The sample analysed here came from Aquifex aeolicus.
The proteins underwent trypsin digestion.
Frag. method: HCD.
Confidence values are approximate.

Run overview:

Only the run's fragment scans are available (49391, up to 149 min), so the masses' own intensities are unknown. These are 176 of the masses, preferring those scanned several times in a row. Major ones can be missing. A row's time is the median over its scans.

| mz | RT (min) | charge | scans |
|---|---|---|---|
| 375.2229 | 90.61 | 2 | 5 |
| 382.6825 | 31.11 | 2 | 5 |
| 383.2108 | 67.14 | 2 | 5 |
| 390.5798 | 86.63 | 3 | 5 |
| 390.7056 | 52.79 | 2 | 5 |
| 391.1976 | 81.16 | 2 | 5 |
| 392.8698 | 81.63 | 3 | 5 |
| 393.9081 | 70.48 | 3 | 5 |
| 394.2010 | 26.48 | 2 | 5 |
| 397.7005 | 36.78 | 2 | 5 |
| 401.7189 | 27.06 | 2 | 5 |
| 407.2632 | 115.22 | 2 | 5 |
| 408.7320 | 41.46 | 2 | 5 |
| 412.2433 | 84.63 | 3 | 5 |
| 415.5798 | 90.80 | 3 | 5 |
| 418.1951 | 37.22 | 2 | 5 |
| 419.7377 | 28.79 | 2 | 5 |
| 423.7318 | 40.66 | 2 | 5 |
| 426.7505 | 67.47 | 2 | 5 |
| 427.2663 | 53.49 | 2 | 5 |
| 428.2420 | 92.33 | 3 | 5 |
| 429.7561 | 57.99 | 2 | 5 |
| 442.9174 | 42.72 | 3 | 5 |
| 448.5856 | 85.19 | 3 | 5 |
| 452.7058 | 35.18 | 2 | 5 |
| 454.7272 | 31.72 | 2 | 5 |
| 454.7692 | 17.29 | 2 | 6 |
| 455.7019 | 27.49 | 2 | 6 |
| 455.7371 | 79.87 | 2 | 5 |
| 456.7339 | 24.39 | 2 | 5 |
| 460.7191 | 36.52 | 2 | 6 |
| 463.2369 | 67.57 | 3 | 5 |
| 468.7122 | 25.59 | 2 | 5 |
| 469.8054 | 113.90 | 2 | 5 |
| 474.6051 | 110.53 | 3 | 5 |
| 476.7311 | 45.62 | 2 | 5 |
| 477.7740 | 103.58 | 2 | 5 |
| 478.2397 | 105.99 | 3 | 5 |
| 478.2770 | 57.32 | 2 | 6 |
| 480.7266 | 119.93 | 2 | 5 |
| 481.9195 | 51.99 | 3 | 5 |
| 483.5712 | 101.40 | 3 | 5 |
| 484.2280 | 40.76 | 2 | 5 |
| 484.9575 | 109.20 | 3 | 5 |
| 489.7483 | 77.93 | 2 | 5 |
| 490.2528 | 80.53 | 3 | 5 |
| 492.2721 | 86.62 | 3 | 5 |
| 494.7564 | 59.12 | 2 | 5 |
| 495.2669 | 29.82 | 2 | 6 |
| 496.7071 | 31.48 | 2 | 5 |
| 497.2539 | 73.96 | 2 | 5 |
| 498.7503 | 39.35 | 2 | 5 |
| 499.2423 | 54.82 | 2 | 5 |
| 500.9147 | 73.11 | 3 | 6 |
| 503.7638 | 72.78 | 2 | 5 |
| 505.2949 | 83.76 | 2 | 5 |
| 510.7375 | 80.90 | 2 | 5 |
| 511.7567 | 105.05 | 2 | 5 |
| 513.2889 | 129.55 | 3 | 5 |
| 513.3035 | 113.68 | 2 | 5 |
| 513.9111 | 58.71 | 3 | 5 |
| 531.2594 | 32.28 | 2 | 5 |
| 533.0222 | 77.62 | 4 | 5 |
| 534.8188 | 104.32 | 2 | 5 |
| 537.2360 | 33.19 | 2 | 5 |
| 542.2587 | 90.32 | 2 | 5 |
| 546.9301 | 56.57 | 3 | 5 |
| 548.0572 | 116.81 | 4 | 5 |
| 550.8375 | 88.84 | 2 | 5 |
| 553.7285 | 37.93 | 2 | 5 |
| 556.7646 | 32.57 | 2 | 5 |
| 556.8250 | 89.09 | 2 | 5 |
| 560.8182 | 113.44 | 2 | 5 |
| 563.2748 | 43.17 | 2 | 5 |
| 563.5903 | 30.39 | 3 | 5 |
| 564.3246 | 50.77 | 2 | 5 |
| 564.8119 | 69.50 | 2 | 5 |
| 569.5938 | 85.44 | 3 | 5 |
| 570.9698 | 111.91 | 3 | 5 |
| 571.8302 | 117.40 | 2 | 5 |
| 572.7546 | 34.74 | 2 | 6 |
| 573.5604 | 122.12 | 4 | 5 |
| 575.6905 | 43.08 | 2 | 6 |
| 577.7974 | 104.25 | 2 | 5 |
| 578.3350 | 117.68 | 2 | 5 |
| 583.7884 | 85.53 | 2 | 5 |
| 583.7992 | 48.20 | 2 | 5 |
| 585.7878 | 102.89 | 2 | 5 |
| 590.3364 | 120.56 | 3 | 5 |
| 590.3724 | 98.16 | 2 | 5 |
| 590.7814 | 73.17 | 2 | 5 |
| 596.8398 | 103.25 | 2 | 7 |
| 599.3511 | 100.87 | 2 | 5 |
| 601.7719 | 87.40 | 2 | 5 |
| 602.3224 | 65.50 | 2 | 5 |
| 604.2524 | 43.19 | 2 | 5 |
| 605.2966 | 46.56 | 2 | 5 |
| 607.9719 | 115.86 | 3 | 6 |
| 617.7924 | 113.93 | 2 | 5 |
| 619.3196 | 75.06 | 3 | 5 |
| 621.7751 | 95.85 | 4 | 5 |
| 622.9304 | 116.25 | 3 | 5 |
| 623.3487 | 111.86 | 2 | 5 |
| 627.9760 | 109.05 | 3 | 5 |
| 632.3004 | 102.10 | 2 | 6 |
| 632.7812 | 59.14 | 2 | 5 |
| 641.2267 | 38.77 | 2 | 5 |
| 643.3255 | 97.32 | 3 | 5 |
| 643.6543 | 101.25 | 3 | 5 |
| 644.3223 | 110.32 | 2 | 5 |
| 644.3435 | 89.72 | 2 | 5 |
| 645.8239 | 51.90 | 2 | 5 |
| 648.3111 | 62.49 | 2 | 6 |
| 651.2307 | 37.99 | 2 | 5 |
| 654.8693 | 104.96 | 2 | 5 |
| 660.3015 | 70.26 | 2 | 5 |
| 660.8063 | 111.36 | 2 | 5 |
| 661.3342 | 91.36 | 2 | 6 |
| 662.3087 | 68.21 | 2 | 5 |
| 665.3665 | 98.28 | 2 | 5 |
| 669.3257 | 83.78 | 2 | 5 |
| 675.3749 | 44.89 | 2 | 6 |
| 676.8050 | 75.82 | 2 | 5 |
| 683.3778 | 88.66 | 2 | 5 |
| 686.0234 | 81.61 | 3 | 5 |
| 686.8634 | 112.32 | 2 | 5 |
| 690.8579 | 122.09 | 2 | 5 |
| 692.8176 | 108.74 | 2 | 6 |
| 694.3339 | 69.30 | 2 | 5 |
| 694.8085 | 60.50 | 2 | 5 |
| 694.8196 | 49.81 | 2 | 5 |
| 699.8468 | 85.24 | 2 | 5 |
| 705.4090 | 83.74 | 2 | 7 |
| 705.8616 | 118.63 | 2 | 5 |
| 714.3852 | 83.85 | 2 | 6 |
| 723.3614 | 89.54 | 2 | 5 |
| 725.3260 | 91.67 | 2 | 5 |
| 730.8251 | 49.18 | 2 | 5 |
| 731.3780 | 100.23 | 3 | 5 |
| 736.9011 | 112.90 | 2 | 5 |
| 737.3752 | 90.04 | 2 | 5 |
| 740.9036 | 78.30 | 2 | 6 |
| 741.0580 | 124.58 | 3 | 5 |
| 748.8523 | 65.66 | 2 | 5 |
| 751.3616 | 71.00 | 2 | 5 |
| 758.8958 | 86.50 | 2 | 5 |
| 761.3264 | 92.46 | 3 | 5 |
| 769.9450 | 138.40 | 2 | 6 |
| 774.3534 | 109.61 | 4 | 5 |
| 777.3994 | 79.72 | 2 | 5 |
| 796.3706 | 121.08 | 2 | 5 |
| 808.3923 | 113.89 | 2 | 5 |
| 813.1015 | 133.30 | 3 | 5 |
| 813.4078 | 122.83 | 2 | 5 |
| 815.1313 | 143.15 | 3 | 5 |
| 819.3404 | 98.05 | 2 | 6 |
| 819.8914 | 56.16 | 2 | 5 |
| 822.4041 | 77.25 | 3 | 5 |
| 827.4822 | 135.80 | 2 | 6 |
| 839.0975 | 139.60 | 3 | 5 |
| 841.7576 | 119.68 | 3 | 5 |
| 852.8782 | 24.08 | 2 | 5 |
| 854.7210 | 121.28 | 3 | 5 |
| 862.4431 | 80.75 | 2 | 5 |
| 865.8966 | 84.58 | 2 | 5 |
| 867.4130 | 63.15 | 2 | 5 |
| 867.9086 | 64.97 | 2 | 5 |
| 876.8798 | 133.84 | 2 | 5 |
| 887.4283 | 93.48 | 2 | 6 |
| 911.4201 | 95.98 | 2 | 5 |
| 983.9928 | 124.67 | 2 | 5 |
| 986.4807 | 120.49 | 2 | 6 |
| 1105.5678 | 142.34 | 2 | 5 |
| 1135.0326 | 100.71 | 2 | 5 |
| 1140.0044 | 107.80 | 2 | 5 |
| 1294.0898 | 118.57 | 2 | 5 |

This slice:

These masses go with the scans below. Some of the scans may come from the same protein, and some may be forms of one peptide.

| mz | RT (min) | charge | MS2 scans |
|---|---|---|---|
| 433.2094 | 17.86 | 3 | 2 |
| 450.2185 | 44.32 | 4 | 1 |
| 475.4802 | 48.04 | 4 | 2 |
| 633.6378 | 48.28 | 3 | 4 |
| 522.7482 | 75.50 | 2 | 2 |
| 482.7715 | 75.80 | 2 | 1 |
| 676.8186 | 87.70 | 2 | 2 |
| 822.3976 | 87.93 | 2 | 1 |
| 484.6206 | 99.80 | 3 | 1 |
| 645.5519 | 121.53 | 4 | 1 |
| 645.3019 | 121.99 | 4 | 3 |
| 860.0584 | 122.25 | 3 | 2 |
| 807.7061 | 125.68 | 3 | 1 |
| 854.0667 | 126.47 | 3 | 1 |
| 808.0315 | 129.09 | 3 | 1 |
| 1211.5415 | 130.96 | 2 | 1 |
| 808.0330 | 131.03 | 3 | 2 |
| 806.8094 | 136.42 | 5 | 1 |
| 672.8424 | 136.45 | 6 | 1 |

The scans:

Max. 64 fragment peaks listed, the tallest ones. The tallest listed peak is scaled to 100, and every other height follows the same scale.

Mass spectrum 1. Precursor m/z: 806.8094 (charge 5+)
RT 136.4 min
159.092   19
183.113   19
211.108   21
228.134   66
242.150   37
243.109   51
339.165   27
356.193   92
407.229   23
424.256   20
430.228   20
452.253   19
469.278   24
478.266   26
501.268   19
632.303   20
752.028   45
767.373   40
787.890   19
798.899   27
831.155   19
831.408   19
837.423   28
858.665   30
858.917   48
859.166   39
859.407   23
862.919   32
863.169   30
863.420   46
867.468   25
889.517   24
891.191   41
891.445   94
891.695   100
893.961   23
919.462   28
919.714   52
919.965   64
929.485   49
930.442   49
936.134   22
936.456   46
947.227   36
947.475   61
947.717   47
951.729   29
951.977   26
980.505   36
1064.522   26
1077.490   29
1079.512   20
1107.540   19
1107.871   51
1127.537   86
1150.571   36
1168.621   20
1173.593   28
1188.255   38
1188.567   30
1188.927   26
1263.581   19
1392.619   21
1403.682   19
Marked peaks: immonium W (159.092), b2-NH3+ (211.108), b2+ (228.134), b3-NH3+ (339.165), b3+ (356.193), y4+ (430.228), b4-NH3+ (452.253), b4+ (469.278), y5+ (501.268), y18+++ (752.028), y7+ (767.373), y8+ (930.442), y23+++ (936.134), y27+++ (1064.522), y9+ (1077.490), y28+++ (1107.540), y28+++ M+1 (1107.871), y18++ (1127.537), y10+ (1263.581), y11+ (1392.619), y23++ (1403.682)
Possible peptides:
#1 INQLLQEAGEKPLDNIPHTYHILEWFYHEAGPEK 90%
From: Heterodisulfide reductase subunit B (hdrB, O66718)

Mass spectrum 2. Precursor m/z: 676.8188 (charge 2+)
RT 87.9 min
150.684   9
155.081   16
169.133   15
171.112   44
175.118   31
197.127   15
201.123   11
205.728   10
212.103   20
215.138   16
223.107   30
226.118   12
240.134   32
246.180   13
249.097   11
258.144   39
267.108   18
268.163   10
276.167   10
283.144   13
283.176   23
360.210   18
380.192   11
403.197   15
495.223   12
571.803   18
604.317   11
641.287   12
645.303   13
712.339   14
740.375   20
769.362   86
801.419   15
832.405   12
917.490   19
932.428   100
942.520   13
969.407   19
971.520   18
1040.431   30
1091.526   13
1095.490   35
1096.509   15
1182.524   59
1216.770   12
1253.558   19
Marked peaks: b2+ (171.112), y1+ (175.118), b3-H2O+ (240.134), b3+ (258.144), y2+ (276.167), b4-H2O+ (403.197), b6+ (641.287), y5+ (712.339), y6+ (769.362), y7+ (932.428), y8+ (1095.490), y9+ (1182.524), y10+ (1253.558)
Possible peptides:
#1 VASYYGC(cam)LYTR 99%
From: Heterodisulfide reductase subunit B (hdrB, O66718)

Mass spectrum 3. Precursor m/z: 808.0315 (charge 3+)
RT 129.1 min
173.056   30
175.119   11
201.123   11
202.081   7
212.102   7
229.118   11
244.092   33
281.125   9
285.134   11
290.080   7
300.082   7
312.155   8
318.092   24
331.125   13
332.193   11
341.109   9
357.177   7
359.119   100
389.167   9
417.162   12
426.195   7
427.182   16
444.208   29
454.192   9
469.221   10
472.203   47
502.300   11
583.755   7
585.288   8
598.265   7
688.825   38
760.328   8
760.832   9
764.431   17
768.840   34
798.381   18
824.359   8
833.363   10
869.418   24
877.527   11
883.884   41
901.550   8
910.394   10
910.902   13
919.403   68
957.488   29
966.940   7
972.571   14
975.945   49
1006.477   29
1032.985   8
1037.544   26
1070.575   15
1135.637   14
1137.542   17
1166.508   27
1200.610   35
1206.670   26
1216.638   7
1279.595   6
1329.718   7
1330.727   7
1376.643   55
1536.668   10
Marked peaks: b2+ (173.056), y1+ (175.119), internal SL (201.123), internal DI (229.118), b3+ (244.092), internal EC(cam) (290.080), a4+ (331.125), b4-H2O+ (341.109), internal GADI (357.177), b4+ (359.119), a5+ (444.208), b5-H2O+ (454.192), y3+ (469.221), b5+ (472.203), y9++ (583.755), b6+ (585.288), y4+ (598.265), y11++ (688.825), y12-NH3++ (760.328), y12-NH3++ M+1 (760.832), y12++ (768.840), y6+ (798.381), y13-H2O++ (824.359), y13++ (833.363), y7+ (869.418), y14++ (883.884), y15-H2O++ (910.394), y15-H2O++ M+1 (910.902), y15++ (919.403), y16-H2O++ (966.940), y16++ (975.945), y8+ (1006.477), y9+ (1166.508), y10+ (1279.595), y11+ (1376.643), y12+ (1536.668)
Possible peptides:
#1 N(deam)GADIIATEC(cam)PLC(cam)HASLEMYR 98%
From: Heterodisulfide reductase subunit B (hdrB, O66718)

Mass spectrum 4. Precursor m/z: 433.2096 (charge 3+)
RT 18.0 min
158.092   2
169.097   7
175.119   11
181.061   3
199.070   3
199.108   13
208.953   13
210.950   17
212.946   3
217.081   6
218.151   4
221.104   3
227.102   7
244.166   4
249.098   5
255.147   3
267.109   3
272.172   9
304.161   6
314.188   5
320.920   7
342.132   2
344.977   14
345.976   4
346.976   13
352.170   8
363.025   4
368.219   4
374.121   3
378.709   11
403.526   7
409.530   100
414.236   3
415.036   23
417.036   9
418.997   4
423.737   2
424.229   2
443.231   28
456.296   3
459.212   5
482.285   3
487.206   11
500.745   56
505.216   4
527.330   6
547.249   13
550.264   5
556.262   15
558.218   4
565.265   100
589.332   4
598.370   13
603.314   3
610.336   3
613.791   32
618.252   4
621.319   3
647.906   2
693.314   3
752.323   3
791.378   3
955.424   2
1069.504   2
Marked peaks: y1-NH3+ (158.092), b2+ (169.097), y1+ (175.119), internal PE-CO (199.108), internal PE (227.102), y2-NH3+ (255.147), y2+ (272.172), y5++ (314.188), internal PED (342.132), internal EDE (374.121), y6++ (378.709), y10+++ (409.530), y7++ (443.231), y4-NH3+ (482.285), y8++ (500.745), b9-NH3++ (505.216), y9-H2O++ (556.262), y9++ (565.265), y5-NH3+ (610.336), y10++ (613.791)
Possible peptides:
#1 APEDEEQARPR 99%
From: Heterodisulfide reductase subunit B (hdrB, O66718)

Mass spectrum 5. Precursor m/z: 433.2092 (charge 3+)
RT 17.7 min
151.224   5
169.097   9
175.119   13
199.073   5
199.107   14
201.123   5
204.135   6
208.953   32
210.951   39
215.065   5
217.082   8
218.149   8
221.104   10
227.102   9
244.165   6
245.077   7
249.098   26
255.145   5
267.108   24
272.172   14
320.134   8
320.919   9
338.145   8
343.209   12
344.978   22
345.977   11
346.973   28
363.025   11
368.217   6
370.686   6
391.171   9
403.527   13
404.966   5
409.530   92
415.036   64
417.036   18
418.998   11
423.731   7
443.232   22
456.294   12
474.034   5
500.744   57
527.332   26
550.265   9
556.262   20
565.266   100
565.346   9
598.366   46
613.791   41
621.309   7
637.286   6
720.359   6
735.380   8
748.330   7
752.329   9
The same precursor as scan 4 and at about the same time. The peaks in common include that scan's b2+, y1+, y2+, y7++, y8++, y9++, y10++ and y10+++.
Marked peaks: b2+ (169.097), y1+ (175.119), y2-NH3+ (255.145), y2+ (272.172), y10+++ (409.530), y7++ (443.232), y8++ (500.744), y9-H2O++ (556.262), y9++ (565.266), y10++ (613.791)
Possible peptides:
#1 APEDEEQARPR 99%
From: Heterodisulfide reductase subunit B (hdrB, O66718)

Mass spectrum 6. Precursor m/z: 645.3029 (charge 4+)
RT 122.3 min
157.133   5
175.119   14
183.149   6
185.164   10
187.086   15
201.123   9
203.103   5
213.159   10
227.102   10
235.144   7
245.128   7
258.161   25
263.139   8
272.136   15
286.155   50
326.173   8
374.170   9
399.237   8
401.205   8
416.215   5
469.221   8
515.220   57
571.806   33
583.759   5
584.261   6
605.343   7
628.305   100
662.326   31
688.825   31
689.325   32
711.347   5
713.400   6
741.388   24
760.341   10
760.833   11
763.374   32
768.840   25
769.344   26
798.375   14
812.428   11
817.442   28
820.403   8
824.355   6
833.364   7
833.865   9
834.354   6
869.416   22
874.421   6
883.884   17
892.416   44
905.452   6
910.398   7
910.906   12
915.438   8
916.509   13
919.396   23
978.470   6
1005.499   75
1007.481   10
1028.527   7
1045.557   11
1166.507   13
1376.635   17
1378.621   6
Against scan 3, this peptide measures about 156.11 Da heavier. Recurring here: scan 3's y9+, y9++, y11+, y11++, y12++, y13++, y14++ and y15++. Shifted by that mass: scan 3's b4+ to 515.220 (b5+ here), b5+ to 628.305 (b6+ here), b6+ to 741.388 (b7+ here).
Marked peaks: y1+ (175.119), internal SL (201.123), b2+ (272.136), internal ASLE (401.205), y3+ (469.221), b5+ (515.220), y9++ (583.759), y9++ M+1 (584.261), b6+ (628.305), y11++ (688.825), y11++ M+1 (689.325), y5+ (711.347), b7+ (741.388), y12++ (768.840), y12++ M+1 (769.344), y6+ (798.375), b8+ (812.428), y13-H2O++ (824.355), y13++ (833.364), y13++ M+1 (833.865), y7+ (869.416), y14++ (883.884), y15-H2O++ (910.398), y15-H2O++ M+1 (910.906), y15++ (919.396), y9+ (1166.507), y11+ (1376.635)
Possible peptides:
#1 RN(deam)GADIIATEC(cam)PLC(cam)HASLEMYR 98%
From: Heterodisulfide reductase subunit B (hdrB, O66718)

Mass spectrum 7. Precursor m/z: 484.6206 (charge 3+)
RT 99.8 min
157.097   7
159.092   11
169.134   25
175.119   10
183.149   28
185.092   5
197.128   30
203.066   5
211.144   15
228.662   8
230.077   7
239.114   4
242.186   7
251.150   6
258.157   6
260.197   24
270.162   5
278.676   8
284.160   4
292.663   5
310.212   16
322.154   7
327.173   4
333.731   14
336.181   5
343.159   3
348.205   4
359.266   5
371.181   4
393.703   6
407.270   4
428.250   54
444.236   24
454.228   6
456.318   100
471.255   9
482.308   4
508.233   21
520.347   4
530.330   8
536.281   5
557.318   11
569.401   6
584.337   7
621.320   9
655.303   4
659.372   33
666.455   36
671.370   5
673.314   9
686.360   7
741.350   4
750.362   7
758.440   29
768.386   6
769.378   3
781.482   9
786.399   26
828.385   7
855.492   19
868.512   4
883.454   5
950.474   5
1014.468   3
Marked peaks: y4++ (228.662), b2+ (242.186), y2+ (260.197), b5-NH3++ (284.160), internal IPV (310.212), y6++ (333.731), internal DNL (343.159), y3+ (359.266), b7++ (393.703), b4-NH3+ (454.228), y4+ (456.318), b4+ (471.255), internal PIPVL (520.347), y5+ (569.401), b5+ (584.337), y6+ (666.455), b6+ (671.370), b7-H2O+ (768.386), b7-NH3+ (769.378), y7+ (781.482), b7+ (786.399), y8+ (868.512), b8+ (883.454)
Possible peptides:
#1 LKDNLSDPIPVLK 99%
From: Heterodisulfide reductase subunit B (hdrB, O66718)

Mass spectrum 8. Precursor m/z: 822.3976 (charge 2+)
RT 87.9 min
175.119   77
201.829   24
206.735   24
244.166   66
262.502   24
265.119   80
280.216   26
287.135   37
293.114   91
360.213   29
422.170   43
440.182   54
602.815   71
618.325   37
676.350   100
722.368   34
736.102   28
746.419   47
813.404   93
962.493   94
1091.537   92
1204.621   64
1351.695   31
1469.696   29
Marked peaks: y1+ (175.119), a2+ (265.119), b2+ (293.114), b3-H2O+ (422.170), b3+ (440.182), y10++ (602.815), y5+ (618.325), y11++ (676.350), y6+ (746.419), p-H2O++ (813.404), y8+ (962.493), y9+ (1091.537), y10+ (1204.621), y11+ (1351.695), b12+ (1469.696)
Possible peptides:
#1 EYFLETDKNTLDR 99%
From: Heterodisulfide reductase subunit B (hdrB, O66718)

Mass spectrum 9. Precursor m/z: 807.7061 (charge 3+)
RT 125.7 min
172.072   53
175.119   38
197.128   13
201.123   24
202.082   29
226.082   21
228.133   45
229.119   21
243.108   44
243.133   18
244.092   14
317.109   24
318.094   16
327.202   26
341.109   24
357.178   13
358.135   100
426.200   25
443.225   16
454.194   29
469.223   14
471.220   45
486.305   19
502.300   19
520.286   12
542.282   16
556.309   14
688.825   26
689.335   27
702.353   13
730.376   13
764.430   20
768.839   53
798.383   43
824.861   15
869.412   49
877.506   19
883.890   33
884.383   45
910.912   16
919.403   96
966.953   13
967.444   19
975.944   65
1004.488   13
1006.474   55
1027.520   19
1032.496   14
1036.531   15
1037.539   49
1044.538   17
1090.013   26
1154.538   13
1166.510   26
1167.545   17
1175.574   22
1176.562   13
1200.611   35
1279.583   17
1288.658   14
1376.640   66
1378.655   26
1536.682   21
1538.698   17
Compared with scan 3, this peptide measures about 0.98 Da lighter. Recurring here: that scan's y10+, y11+, y11++, y12+, y12++, y14++, y15++ and y16++. Moved by the same mass: that scan's b4+ to 358.135, b5+ to 471.220.
Marked peaks: b2+ (172.072), y1+ (175.119), internal SL (201.123), b3-NH3+ (226.082), internal DI (229.119), b3+ (243.108), internal LE (243.133), internal GAD (244.092), b4-NH3+ (341.109), internal GADI (357.178), b4+ (358.135), a5+ (443.225), b5-NH3+ (454.194), y3+ (469.223), b5+ (471.220), y11++ (688.825), y12++ (768.839), y6+ (798.383), y7+ (869.412), y14++ (883.890), y15++ (919.403), y16-H2O++ (966.953), y16-NH3++ (967.444), y16++ (975.944), y8+ (1006.474), y17++ (1032.496), y18++ (1090.013), y9+ (1166.510), y10+ (1279.583), y11+ (1376.640), y12+ (1536.682)
Possible peptides:
#1 NGADIIATEC(cam)PLC(cam)HASLEMYR 99%
From: Heterodisulfide reductase subunit B (hdrB, O66718)
Probably mixed in: NSDVYC(cam)IYVAVGQK [z=2] - b2+ (202.082), b3+ (317.109), y5+ (502.300), y7+ (764.430), y9+ (1037.539), y10+ (1200.611)

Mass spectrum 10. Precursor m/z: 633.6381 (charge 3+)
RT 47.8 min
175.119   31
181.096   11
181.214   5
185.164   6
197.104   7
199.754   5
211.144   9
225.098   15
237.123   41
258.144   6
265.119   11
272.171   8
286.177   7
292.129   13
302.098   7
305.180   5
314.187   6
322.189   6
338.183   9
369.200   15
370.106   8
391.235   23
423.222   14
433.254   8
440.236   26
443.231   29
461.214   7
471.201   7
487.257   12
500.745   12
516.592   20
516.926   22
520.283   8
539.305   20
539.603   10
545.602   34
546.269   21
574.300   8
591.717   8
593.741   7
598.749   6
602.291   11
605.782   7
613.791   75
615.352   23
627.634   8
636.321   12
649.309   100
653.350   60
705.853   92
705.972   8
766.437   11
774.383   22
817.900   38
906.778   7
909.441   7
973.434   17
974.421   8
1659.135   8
Compared with scan 4, the neutral mass is about 601.29 Da heavier. The peaks in common include that scan's y1+, y2+, y5++, y7++, y8++ and y10++.
Marked peaks: y1+ (175.119), internal SH-CO (197.104), internal SH (225.098), a2+ (237.123), b2+ (265.119), y2+ (272.171), y5++ (314.187), internal HLA (322.189), internal SHL (338.183), y7++ (443.231), b4-H2O+ (471.201), y8++ (500.745), y13+++ (516.592), y13+++ M+1 (516.926), y14+++ (545.602), a5+ (574.300), b5+ (602.291), y10++ (613.791), p-H2O+++ (627.634), y11++ (649.309), y12++ (705.853), y13++ (774.383), y14++ (817.900)
Possible peptides:
#1 TYSHLAPEDEEQARPR 99%
From: Heterodisulfide reductase subunit B (hdrB, O66718)

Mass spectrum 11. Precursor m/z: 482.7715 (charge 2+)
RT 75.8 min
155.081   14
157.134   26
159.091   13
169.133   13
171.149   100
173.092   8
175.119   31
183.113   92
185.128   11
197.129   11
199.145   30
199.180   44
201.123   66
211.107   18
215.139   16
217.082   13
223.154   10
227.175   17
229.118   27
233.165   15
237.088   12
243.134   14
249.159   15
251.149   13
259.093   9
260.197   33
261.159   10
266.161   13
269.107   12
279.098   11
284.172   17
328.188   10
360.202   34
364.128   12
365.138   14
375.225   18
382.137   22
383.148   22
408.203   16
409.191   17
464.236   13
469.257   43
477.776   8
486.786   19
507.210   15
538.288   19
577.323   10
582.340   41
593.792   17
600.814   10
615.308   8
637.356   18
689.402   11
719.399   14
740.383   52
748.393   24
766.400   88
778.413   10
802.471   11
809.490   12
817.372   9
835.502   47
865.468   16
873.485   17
Marked peaks: a2+ (171.149), b2+ (199.145), y2+ (260.197), b3+ (328.188), y3+ (375.225), internal EVYD (507.210), y4+ (538.288), y5+ (637.356), y6-H2O+ (748.393), y6+ (766.400), y7+ (865.468)
Possible peptides:
#1 VVEVYDLK 99%
From: Uncharacterized protein aq_755 (aq_755, O66957)

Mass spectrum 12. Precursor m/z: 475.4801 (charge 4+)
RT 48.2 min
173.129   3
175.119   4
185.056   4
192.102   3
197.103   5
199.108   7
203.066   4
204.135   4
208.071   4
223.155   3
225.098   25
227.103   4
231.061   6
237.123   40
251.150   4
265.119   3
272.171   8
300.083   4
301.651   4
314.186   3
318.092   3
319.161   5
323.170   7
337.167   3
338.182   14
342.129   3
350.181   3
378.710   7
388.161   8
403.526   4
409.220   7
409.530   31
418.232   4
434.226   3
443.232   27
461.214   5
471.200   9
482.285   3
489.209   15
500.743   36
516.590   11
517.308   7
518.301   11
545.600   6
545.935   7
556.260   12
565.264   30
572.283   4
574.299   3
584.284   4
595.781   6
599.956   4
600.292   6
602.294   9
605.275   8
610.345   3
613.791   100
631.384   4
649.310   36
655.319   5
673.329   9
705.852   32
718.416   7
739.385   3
Same neutral mass as scan 10, in a different charge state and at about the same time. Recurring here: that scan's y5++, y7++, y8++, y10++, y11++, y12++, y13+++ and y14+++.
Marked peaks: y1+ (175.119), internal SH-CO (197.103), internal PE-CO (199.108), internal HL-CO (223.155), internal SH (225.098), internal PE (227.103), a2+ (237.123), internal HL (251.150), b2+ (265.119), y2+ (272.171), b5++ (301.651), y5++ (314.186), b6++ (337.167), internal SHL (338.182), internal PED (342.129), y6++ (378.710), internal YSH (388.161), internal SHLA (409.220), y10+++ (409.530), y7-H2O++ (434.226), y7++ (443.232), a4+ (461.214), b4-H2O+ (471.200), y4-NH3+ (482.285), b4+ (489.209), y8++ (500.743), y13+++ (516.590), y14+++ (545.600), y14+++ M+1 (545.935), y9-H2O++ (556.260), y9++ (565.264), a5+ (574.299), b5-H2O+ (584.284), y15+++ (599.956), y15+++ M+1 (600.292), b5+ (602.294), y10-NH3++ (605.275), y5-NH3+ (610.345), y10++ (613.791), y11++ (649.310), b6-H2O+ (655.319), b6+ (673.329), y12++ (705.852), y6-NH3+ (739.385)
Possible peptides:
#1 TYSHLAPEDEEQARPR 99%
From: Heterodisulfide reductase subunit B (hdrB, O66718)

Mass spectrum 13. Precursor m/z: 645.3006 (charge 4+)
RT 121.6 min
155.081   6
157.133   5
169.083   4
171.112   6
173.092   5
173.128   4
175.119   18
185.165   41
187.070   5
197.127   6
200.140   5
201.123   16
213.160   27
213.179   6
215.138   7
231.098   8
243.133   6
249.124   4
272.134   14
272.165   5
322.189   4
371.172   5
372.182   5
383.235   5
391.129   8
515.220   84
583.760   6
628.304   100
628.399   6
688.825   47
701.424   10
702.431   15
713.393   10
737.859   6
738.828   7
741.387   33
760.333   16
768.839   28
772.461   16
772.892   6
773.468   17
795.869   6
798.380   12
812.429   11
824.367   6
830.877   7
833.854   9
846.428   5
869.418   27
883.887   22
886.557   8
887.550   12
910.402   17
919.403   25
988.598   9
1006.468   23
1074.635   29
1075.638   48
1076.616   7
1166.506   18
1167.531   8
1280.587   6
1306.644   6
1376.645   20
Same precursor as scan 6. Recurring here: scan 6's y7+, y9+, y9++, y11+, y11++, y12++, y14++ and y15++.
Marked peaks: internal AT-H2O (155.081), internal AT (173.092), internal SL-CO (173.128), y1+ (175.119), internal AD (187.070), internal SL (201.123), internal LE-CO (215.138), internal TE (231.098), internal LE (243.133), b2+ (272.134), internal C(cam)PL (371.172), internal TEC(cam) (391.129), b5+ (515.220), y9++ (583.760), b6+ (628.304), y11++ (688.825), a7+ (713.393), b7+ (741.387), y12-NH3++ (760.333), y12++ (768.839), y6+ (798.380), b8+ (812.429), y7+ (869.418), y14++ (883.887), y15-H2O++ (910.402), y15++ (919.403), y8+ (1006.468), y9+ (1166.506), y11+ (1376.645)
Possible peptides:
#1 RN(deam)GADIIATEC(cam)PLC(cam)HASLEMYR 98%
From: Heterodisulfide reductase subunit B (hdrB, O66718)

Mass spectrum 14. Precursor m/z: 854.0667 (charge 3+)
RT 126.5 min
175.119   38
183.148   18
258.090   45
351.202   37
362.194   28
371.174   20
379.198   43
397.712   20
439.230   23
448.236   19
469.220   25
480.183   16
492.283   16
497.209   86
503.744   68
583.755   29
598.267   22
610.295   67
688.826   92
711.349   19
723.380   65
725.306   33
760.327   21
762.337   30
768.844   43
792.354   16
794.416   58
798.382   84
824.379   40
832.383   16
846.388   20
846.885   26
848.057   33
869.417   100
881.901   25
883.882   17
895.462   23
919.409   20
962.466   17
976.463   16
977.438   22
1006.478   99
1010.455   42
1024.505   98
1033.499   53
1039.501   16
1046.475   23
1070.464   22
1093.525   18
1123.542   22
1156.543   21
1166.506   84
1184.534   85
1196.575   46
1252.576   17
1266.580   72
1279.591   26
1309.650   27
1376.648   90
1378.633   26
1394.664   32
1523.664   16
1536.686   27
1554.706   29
Relative to scan 13, this peptide measures about 18.00 Da lighter. Recurring here: scan 13's y8+, y9+, y9++, y11+, y11++, y12++, y14++ and y15++. Shifted by that mass: that scan's b6+ to 610.295, b7+ to 723.380, b8+ to 794.416.
Marked peaks: y1+ (175.119), internal C(cam)P (258.090), b7++ (362.194), internal C(cam)PL (371.174), b8++ (397.712), b9-H2O++ (439.230), b9++ (448.236), y3+ (469.220), b5-NH3+ (480.183), b5+ (497.209), y8++ (503.744), y9++ (583.755), y4+ (598.267), b6+ (610.295), y11++ (688.826), y5+ (711.349), b7+ (723.380), y12-NH3++ (760.327), y12++ (768.844), b8+ (794.416), y6+ (798.382), b15++ (846.388), b15++ M+1 (846.885), p-H2O+++ (848.057), y7+ (869.417), b16++ (881.901), y14++ (883.882), b9+ (895.462), y15++ (919.409), y8+ (1006.478), b10+ (1024.505), b19++ (1046.475), a11+ (1156.543), y9+ (1166.506), b11+ (1184.534), y10+ (1279.591), y11+ (1376.648), b13+ (1394.664), y12+ (1536.686), b14+ (1554.706)
Possible peptides:
#1 RN(-nh3)GADIIATEC(cam)PLC(cam)HASLEMYR 70%
#2 anything else 30%
From: Heterodisulfide reductase subunit B (hdrB, O66718), if the peptide is right

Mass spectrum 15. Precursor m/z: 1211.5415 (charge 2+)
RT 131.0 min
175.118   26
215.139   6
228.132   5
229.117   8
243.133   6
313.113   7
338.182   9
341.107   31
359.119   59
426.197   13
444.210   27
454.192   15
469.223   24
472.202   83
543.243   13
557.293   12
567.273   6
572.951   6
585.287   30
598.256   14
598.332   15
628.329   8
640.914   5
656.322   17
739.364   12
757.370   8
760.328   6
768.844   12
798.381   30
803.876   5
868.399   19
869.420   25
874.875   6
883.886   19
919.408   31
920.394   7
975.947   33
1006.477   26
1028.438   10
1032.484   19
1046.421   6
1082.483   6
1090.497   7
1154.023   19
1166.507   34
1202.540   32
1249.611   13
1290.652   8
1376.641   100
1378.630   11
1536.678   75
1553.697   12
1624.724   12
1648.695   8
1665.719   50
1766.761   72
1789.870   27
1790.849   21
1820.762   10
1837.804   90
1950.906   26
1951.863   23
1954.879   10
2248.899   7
Same neutral mass as scan 3, at another charge, but 2 min later. Recurring here: that scan's y8+, y9+, y11+, y12+, y12++, y14++, y15++ and y16++.
Marked peaks: y1+ (175.118), internal LE-CO (215.139), internal DI (229.117), internal LE (243.133), y2+ (338.182), b4-H2O+ (341.107), b4+ (359.119), a5+ (444.210), b5-H2O+ (454.192), y3+ (469.223), b5+ (472.202), a6+ (557.293), b6-H2O+ (567.273), b6+ (585.287), y4+ (598.256), a7+ (628.329), b7+ (656.322), b8-H2O+ (739.364), b8+ (757.370), y12-NH3++ (760.328), y12++ (768.844), y6+ (798.381), b9-H2O+ (868.399), y7+ (869.420), y14-H2O++ (874.875), y14++ (883.886), y15++ (919.408), y16++ (975.947), y8+ (1006.477), b10-H2O+ (1028.438), y17++ (1032.484), y20++ (1154.023), y9+ (1166.507), p-H2O++ (1202.540), y11+ (1376.641), y12+ (1536.678), b15+ (1624.724), y13-NH3+ (1648.695), y13+ (1665.719), y14+ (1766.761), y15-NH3+ (1820.762), y15+ (1837.804), y16+ (1950.906)
Possible peptides:
#1 N(deam)GADIIATEC(cam)PLC(cam)HASLEMYR 99%
From: Heterodisulfide reductase subunit B (hdrB, O66718)

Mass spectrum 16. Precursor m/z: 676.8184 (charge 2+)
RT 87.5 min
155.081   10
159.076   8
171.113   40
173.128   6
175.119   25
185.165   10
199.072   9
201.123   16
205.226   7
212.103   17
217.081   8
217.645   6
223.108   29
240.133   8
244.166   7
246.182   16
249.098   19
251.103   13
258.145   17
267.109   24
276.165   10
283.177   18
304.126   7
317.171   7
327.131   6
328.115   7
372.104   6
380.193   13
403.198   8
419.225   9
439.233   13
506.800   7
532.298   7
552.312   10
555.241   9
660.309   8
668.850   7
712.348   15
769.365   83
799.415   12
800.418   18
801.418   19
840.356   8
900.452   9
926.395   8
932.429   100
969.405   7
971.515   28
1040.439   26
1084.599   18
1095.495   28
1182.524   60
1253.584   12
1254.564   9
The same precursor as scan 2 and at about the same time. The peaks in common include scan 2's b3+, y1+, y2+, y5+, y6+, y7+, y8+ and y9+.
Marked peaks: internal AS (159.076), b2+ (171.113), y1+ (175.119), internal SY-CO (223.108), b3-H2O+ (240.133), internal SY (251.103), b3+ (258.145), y2+ (276.165), internal YY (327.131), b4-H2O+ (403.198), y3+ (439.233), y4+ (552.312), y5+ (712.348), y6+ (769.365), y7+ (932.429), y8+ (1095.495), y9+ (1182.524)
Possible peptides:
#1 VASYYGC(cam)LYTR 99%
From: Heterodisulfide reductase subunit B (hdrB, O66718)

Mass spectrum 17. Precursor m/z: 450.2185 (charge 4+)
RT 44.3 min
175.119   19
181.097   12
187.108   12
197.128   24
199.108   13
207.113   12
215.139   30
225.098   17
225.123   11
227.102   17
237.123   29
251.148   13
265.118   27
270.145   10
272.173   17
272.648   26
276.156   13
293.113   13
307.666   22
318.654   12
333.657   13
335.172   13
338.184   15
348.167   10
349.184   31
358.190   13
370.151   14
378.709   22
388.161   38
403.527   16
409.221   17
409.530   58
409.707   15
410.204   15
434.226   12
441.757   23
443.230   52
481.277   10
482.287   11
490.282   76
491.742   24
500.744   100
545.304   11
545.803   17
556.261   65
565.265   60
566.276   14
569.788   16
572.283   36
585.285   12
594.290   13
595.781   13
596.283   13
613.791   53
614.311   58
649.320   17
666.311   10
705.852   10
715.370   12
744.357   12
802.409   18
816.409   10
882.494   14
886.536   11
Relative to scan 12, this peptide measures about 101.05 Da lighter. Shared peaks include that scan's y2+, y6++, y7++, y8++, y9++, y10++, y10+++ and y12++. Moved by the same mass: that scan's b4+ to 388.161 (b3+ here), b6+ to 572.283 (b5+ here).
Marked peaks: y1+ (175.119), internal PE-CO (199.108), internal SH (225.098), internal PE (227.102), internal HL (251.148), y2+ (272.173), b6++ (335.172), internal SHL (338.184), b3-H2O+ (370.151), y6++ (378.709), b3+ (388.161), internal SHLA (409.221), y10+++ (409.530), y7-H2O++ (434.226), y7++ (443.230), y4-NH3+ (482.287), y8-H2O++ (491.742), y8++ (500.744), y9-H2O++ (556.261), y9++ (565.265), b5+ (572.283), y10++ (613.791), y12++ (705.852)
Possible peptides:
#1 YSHLAPEDEEQARPR 99%
From: Heterodisulfide reductase subunit B (hdrB, O66718)

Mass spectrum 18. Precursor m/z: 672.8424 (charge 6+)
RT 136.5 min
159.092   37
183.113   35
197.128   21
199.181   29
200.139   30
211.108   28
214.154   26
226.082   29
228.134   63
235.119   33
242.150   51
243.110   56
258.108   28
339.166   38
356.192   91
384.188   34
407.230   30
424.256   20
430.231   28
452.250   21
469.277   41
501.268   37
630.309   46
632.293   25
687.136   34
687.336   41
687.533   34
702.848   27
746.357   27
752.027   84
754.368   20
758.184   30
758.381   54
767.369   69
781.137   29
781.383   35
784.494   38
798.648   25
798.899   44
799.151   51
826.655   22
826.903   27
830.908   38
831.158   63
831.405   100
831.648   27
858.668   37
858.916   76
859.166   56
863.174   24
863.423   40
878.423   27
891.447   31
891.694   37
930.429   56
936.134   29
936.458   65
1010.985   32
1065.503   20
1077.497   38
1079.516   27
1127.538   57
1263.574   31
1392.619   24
Marked peaks: immonium W (159.092), a2+ (200.139), b2-NH3+ (211.108), b2+ (228.134), internal EAG (258.108), b3-NH3+ (339.166), b3+ (356.192), y7++ (384.188), y4+ (430.231), b4-NH3+ (452.250), b4+ (469.277), y5+ (501.268), y6+ (630.309), y10++ (632.293), y18+++ (752.027), y7+ (767.369), y14++ (878.423), y8+ (930.429), y23+++ (936.134), y9+ (1077.497), y18++ (1127.538), y10+ (1263.574), y11+ (1392.619)
Possible peptides:
#1 INQLLQEAGEKPLDNIPHTYHILEWFYHEAGPEK picked at isotope +2 90%
From: Heterodisulfide reductase subunit B (hdrB, O66718)

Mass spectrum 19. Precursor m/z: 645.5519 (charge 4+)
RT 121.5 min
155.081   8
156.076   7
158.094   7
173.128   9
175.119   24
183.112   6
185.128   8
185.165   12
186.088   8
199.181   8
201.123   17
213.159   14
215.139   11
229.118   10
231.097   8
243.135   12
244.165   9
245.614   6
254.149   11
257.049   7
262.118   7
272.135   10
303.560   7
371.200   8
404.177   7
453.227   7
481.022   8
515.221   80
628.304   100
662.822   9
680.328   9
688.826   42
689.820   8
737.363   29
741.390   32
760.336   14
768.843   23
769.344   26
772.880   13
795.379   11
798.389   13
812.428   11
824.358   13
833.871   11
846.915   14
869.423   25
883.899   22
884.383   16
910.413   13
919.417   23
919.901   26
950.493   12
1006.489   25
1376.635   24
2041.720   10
Marked peaks: b3-H2O++ (156.076), y1-NH3+ (158.094), internal SL-CO (173.128), y1+ (175.119), internal SL-H2O (183.112), internal IA (185.128), internal SL (201.123), internal LE-CO (215.139), internal DI (229.118), internal TE (231.097), internal LE (243.135), b2+ (272.135), b7++ (371.200), b5+ (515.221), b6+ (628.304), y11++ (688.826), b7+ (741.390), y12-NH3++ (760.336), y12++ (768.843), y12++ M+1 (769.344), y6+ (798.389), b8+ (812.428), y13-H2O++ (824.358), y7+ (869.423), y14++ (883.899), y15-H2O++ (910.413), y15++ (919.417), y8+ (1006.489), y11+ (1376.635)
Possible peptides:
#1 RN(deam)GADIIATEC(cam)PLC(cam)HASLEMYR picked at isotope +1 90%
From: Heterodisulfide reductase subunit B (hdrB, O66718)

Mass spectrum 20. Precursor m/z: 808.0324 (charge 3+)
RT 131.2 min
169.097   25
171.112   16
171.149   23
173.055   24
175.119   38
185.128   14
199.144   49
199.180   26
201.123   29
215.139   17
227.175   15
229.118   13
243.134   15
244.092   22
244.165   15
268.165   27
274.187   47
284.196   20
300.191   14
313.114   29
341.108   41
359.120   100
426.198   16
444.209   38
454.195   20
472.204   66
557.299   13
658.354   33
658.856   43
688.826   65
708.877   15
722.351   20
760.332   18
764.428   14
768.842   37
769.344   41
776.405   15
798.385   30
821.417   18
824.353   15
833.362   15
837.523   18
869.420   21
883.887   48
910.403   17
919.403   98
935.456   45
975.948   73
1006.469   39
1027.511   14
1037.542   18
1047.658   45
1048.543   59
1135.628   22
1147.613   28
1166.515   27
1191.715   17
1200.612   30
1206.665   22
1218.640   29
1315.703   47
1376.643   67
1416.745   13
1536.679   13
The same precursor as scan 3, but 2 min later. The peaks in common include scan 3's y11+, y11++, y12+, y12++, y13++, y14++, y15++ and y16++.
Marked peaks: b2+ (173.055), y1+ (175.119), internal IA (185.128), internal II-CO (199.180), internal SL (201.123), internal LE-CO (215.139), internal II (227.175), internal DI (229.118), internal LE (243.134), b3+ (244.092), b4-H2O+ (341.108), b4+ (359.120), a5+ (444.209), b5-H2O+ (454.195), b5+ (472.204), y11++ (688.826), y12-NH3++ (760.332), y12++ (768.842), y12++ M+1 (769.344), y6+ (798.385), y13-H2O++ (824.353), y13++ (833.362), y7+ (869.420), y14++ (883.887), y15-H2O++ (910.403), y15++ (919.403), y16++ (975.948), y8+ (1006.469), y9+ (1166.515), y11+ (1376.643), y12+ (1536.679)
Possible peptides:
#1 N(deam)GADIIATEC(cam)PLC(cam)HASLEMYR 98%
From: Heterodisulfide reductase subunit B (hdrB, O66718)

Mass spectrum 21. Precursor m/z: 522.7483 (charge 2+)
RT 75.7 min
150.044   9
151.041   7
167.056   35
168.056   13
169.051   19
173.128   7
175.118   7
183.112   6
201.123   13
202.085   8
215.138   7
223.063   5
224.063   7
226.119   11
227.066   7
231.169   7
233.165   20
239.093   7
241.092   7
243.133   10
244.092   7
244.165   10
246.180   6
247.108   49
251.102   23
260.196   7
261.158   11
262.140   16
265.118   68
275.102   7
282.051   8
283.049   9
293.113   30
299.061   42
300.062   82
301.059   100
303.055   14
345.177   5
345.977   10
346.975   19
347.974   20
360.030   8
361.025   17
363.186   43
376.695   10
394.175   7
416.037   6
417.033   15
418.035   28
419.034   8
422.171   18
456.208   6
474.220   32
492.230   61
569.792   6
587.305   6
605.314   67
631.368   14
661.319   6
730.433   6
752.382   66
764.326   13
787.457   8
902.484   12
Compared with scan 8, this peptide measures about 599.30 Da lighter. The peaks in common include that scan's b2+. Shifted by that mass, divided by the ion's charge: that scan's y8+ to 363.186 (y3+ here), y9+ to 492.230 (y4+ here), y10+ to 605.314 (y5+ here), y11+ to 752.382 (y6+ here), y11++ to 376.695 (y6++ here).
Marked peaks: y2+ (262.140), a2+ (265.118), b2-H2O+ (275.102), b2+ (293.113), y3-H2O+ (345.177), y3+ (363.186), y6++ (376.695), b3-H2O+ (422.171), y4-H2O+ (474.220), y4+ (492.230), y5-H2O+ (587.305), y5+ (605.314), y6+ (752.382)
Possible peptides:
#1 EYFLETDK 99%
From: Heterodisulfide reductase subunit B (hdrB, O66718)

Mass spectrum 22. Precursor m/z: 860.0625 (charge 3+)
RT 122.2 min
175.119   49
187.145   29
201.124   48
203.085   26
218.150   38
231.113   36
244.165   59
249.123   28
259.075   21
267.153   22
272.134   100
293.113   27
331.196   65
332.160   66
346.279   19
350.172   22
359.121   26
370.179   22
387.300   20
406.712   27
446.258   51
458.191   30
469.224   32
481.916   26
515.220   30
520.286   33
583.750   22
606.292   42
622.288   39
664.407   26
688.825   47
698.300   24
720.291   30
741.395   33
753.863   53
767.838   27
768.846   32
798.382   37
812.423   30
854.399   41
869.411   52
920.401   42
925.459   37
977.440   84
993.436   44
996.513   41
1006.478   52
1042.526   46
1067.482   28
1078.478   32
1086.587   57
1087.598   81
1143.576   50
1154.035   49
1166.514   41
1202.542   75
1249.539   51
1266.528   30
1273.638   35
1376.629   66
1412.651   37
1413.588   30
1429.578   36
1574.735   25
The same neutral mass as scan 13, in a different charge state. Recurring here: that scan's y6+, y7+, y8+, y9+, y9++, y11+, y11++ and y12++.
Marked peaks: y1+ (175.119), b2+ (272.134), internal N(deam)GAD (359.121), b8++ (406.712), y3+ (469.224), b5+ (515.220), y9++ (583.750), y11++ (688.825), b7+ (741.395), y12++ (768.846), y6+ (798.382), b8+ (812.423), p-NH3+++ (854.399), y7+ (869.411), y8+ (1006.478), b10+ (1042.526), y20++ (1154.035), y9+ (1166.514), b11+ (1202.542), y11+ (1376.629)
Possible peptides:
#1 RN(deam)GADIIATEC(cam)PLC(cam)HASLEMYR 98%
From: Heterodisulfide reductase subunit B (hdrB, O66718)

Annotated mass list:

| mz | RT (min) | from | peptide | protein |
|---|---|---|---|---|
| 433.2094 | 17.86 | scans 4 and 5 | APEDEEQARPR | hdrB |
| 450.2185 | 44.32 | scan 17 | YSHLAPEDEEQARPR | hdrB |
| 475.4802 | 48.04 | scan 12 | TYSHLAPEDEEQARPR | hdrB |
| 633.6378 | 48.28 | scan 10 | TYSHLAPEDEEQARPR | hdrB |
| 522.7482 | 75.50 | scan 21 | EYFLETDK | hdrB |
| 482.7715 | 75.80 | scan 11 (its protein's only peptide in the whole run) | VVEVYDLK | aq_755 (rests on one peptide) |
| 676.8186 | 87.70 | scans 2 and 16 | VASYYGC(cam)LYTR | hdrB |
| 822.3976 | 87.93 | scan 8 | EYFLETDKNTLDR | hdrB |
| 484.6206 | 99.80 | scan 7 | LKDNLSDPIPVLK | hdrB |
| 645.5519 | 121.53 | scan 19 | RN(deam)GADIIATEC(cam)PLC(cam)HASLEMYR picked at isotope +1 | hdrB |
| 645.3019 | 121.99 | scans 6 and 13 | RN(deam)GADIIATEC(cam)PLC(cam)HASLEMYR | hdrB |
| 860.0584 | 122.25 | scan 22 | RN(deam)GADIIATEC(cam)PLC(cam)HASLEMYR | hdrB |
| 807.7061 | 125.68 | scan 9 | NGADIIATEC(cam)PLC(cam)HASLEMYR | hdrB |
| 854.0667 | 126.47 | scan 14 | RN(-nh3)GADIIATEC(cam)PLC(cam)HASLEMYR (uncertain) | hdrB, if the peptide is right |
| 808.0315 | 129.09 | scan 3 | N(deam)GADIIATEC(cam)PLC(cam)HASLEMYR | hdrB |
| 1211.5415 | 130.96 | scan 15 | N(deam)GADIIATEC(cam)PLC(cam)HASLEMYR | hdrB |
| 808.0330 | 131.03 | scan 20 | N(deam)GADIIATEC(cam)PLC(cam)HASLEMYR | hdrB |
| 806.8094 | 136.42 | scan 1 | INQLLQEAGEKPLDNIPHTYHILEWFYHEAGPEK | hdrB |
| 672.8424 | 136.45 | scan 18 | INQLLQEAGEKPLDNIPHTYHILEWFYHEAGPEK picked at isotope +2 | hdrB |

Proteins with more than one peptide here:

- Scans 1, 2, 3, 4, 5, 6, 7, 8, 9, 10, 12, 13, 15, 16, 17, 18, 19, 20, 21 and 22: 10 peptides of Heterodisulfide reductase subunit B (hdrB, O66718). These scans cover residues 105-151, 165-175, 182-197, 258-279 and 314-326 of its 331 residues. Scan 14 may belong here too.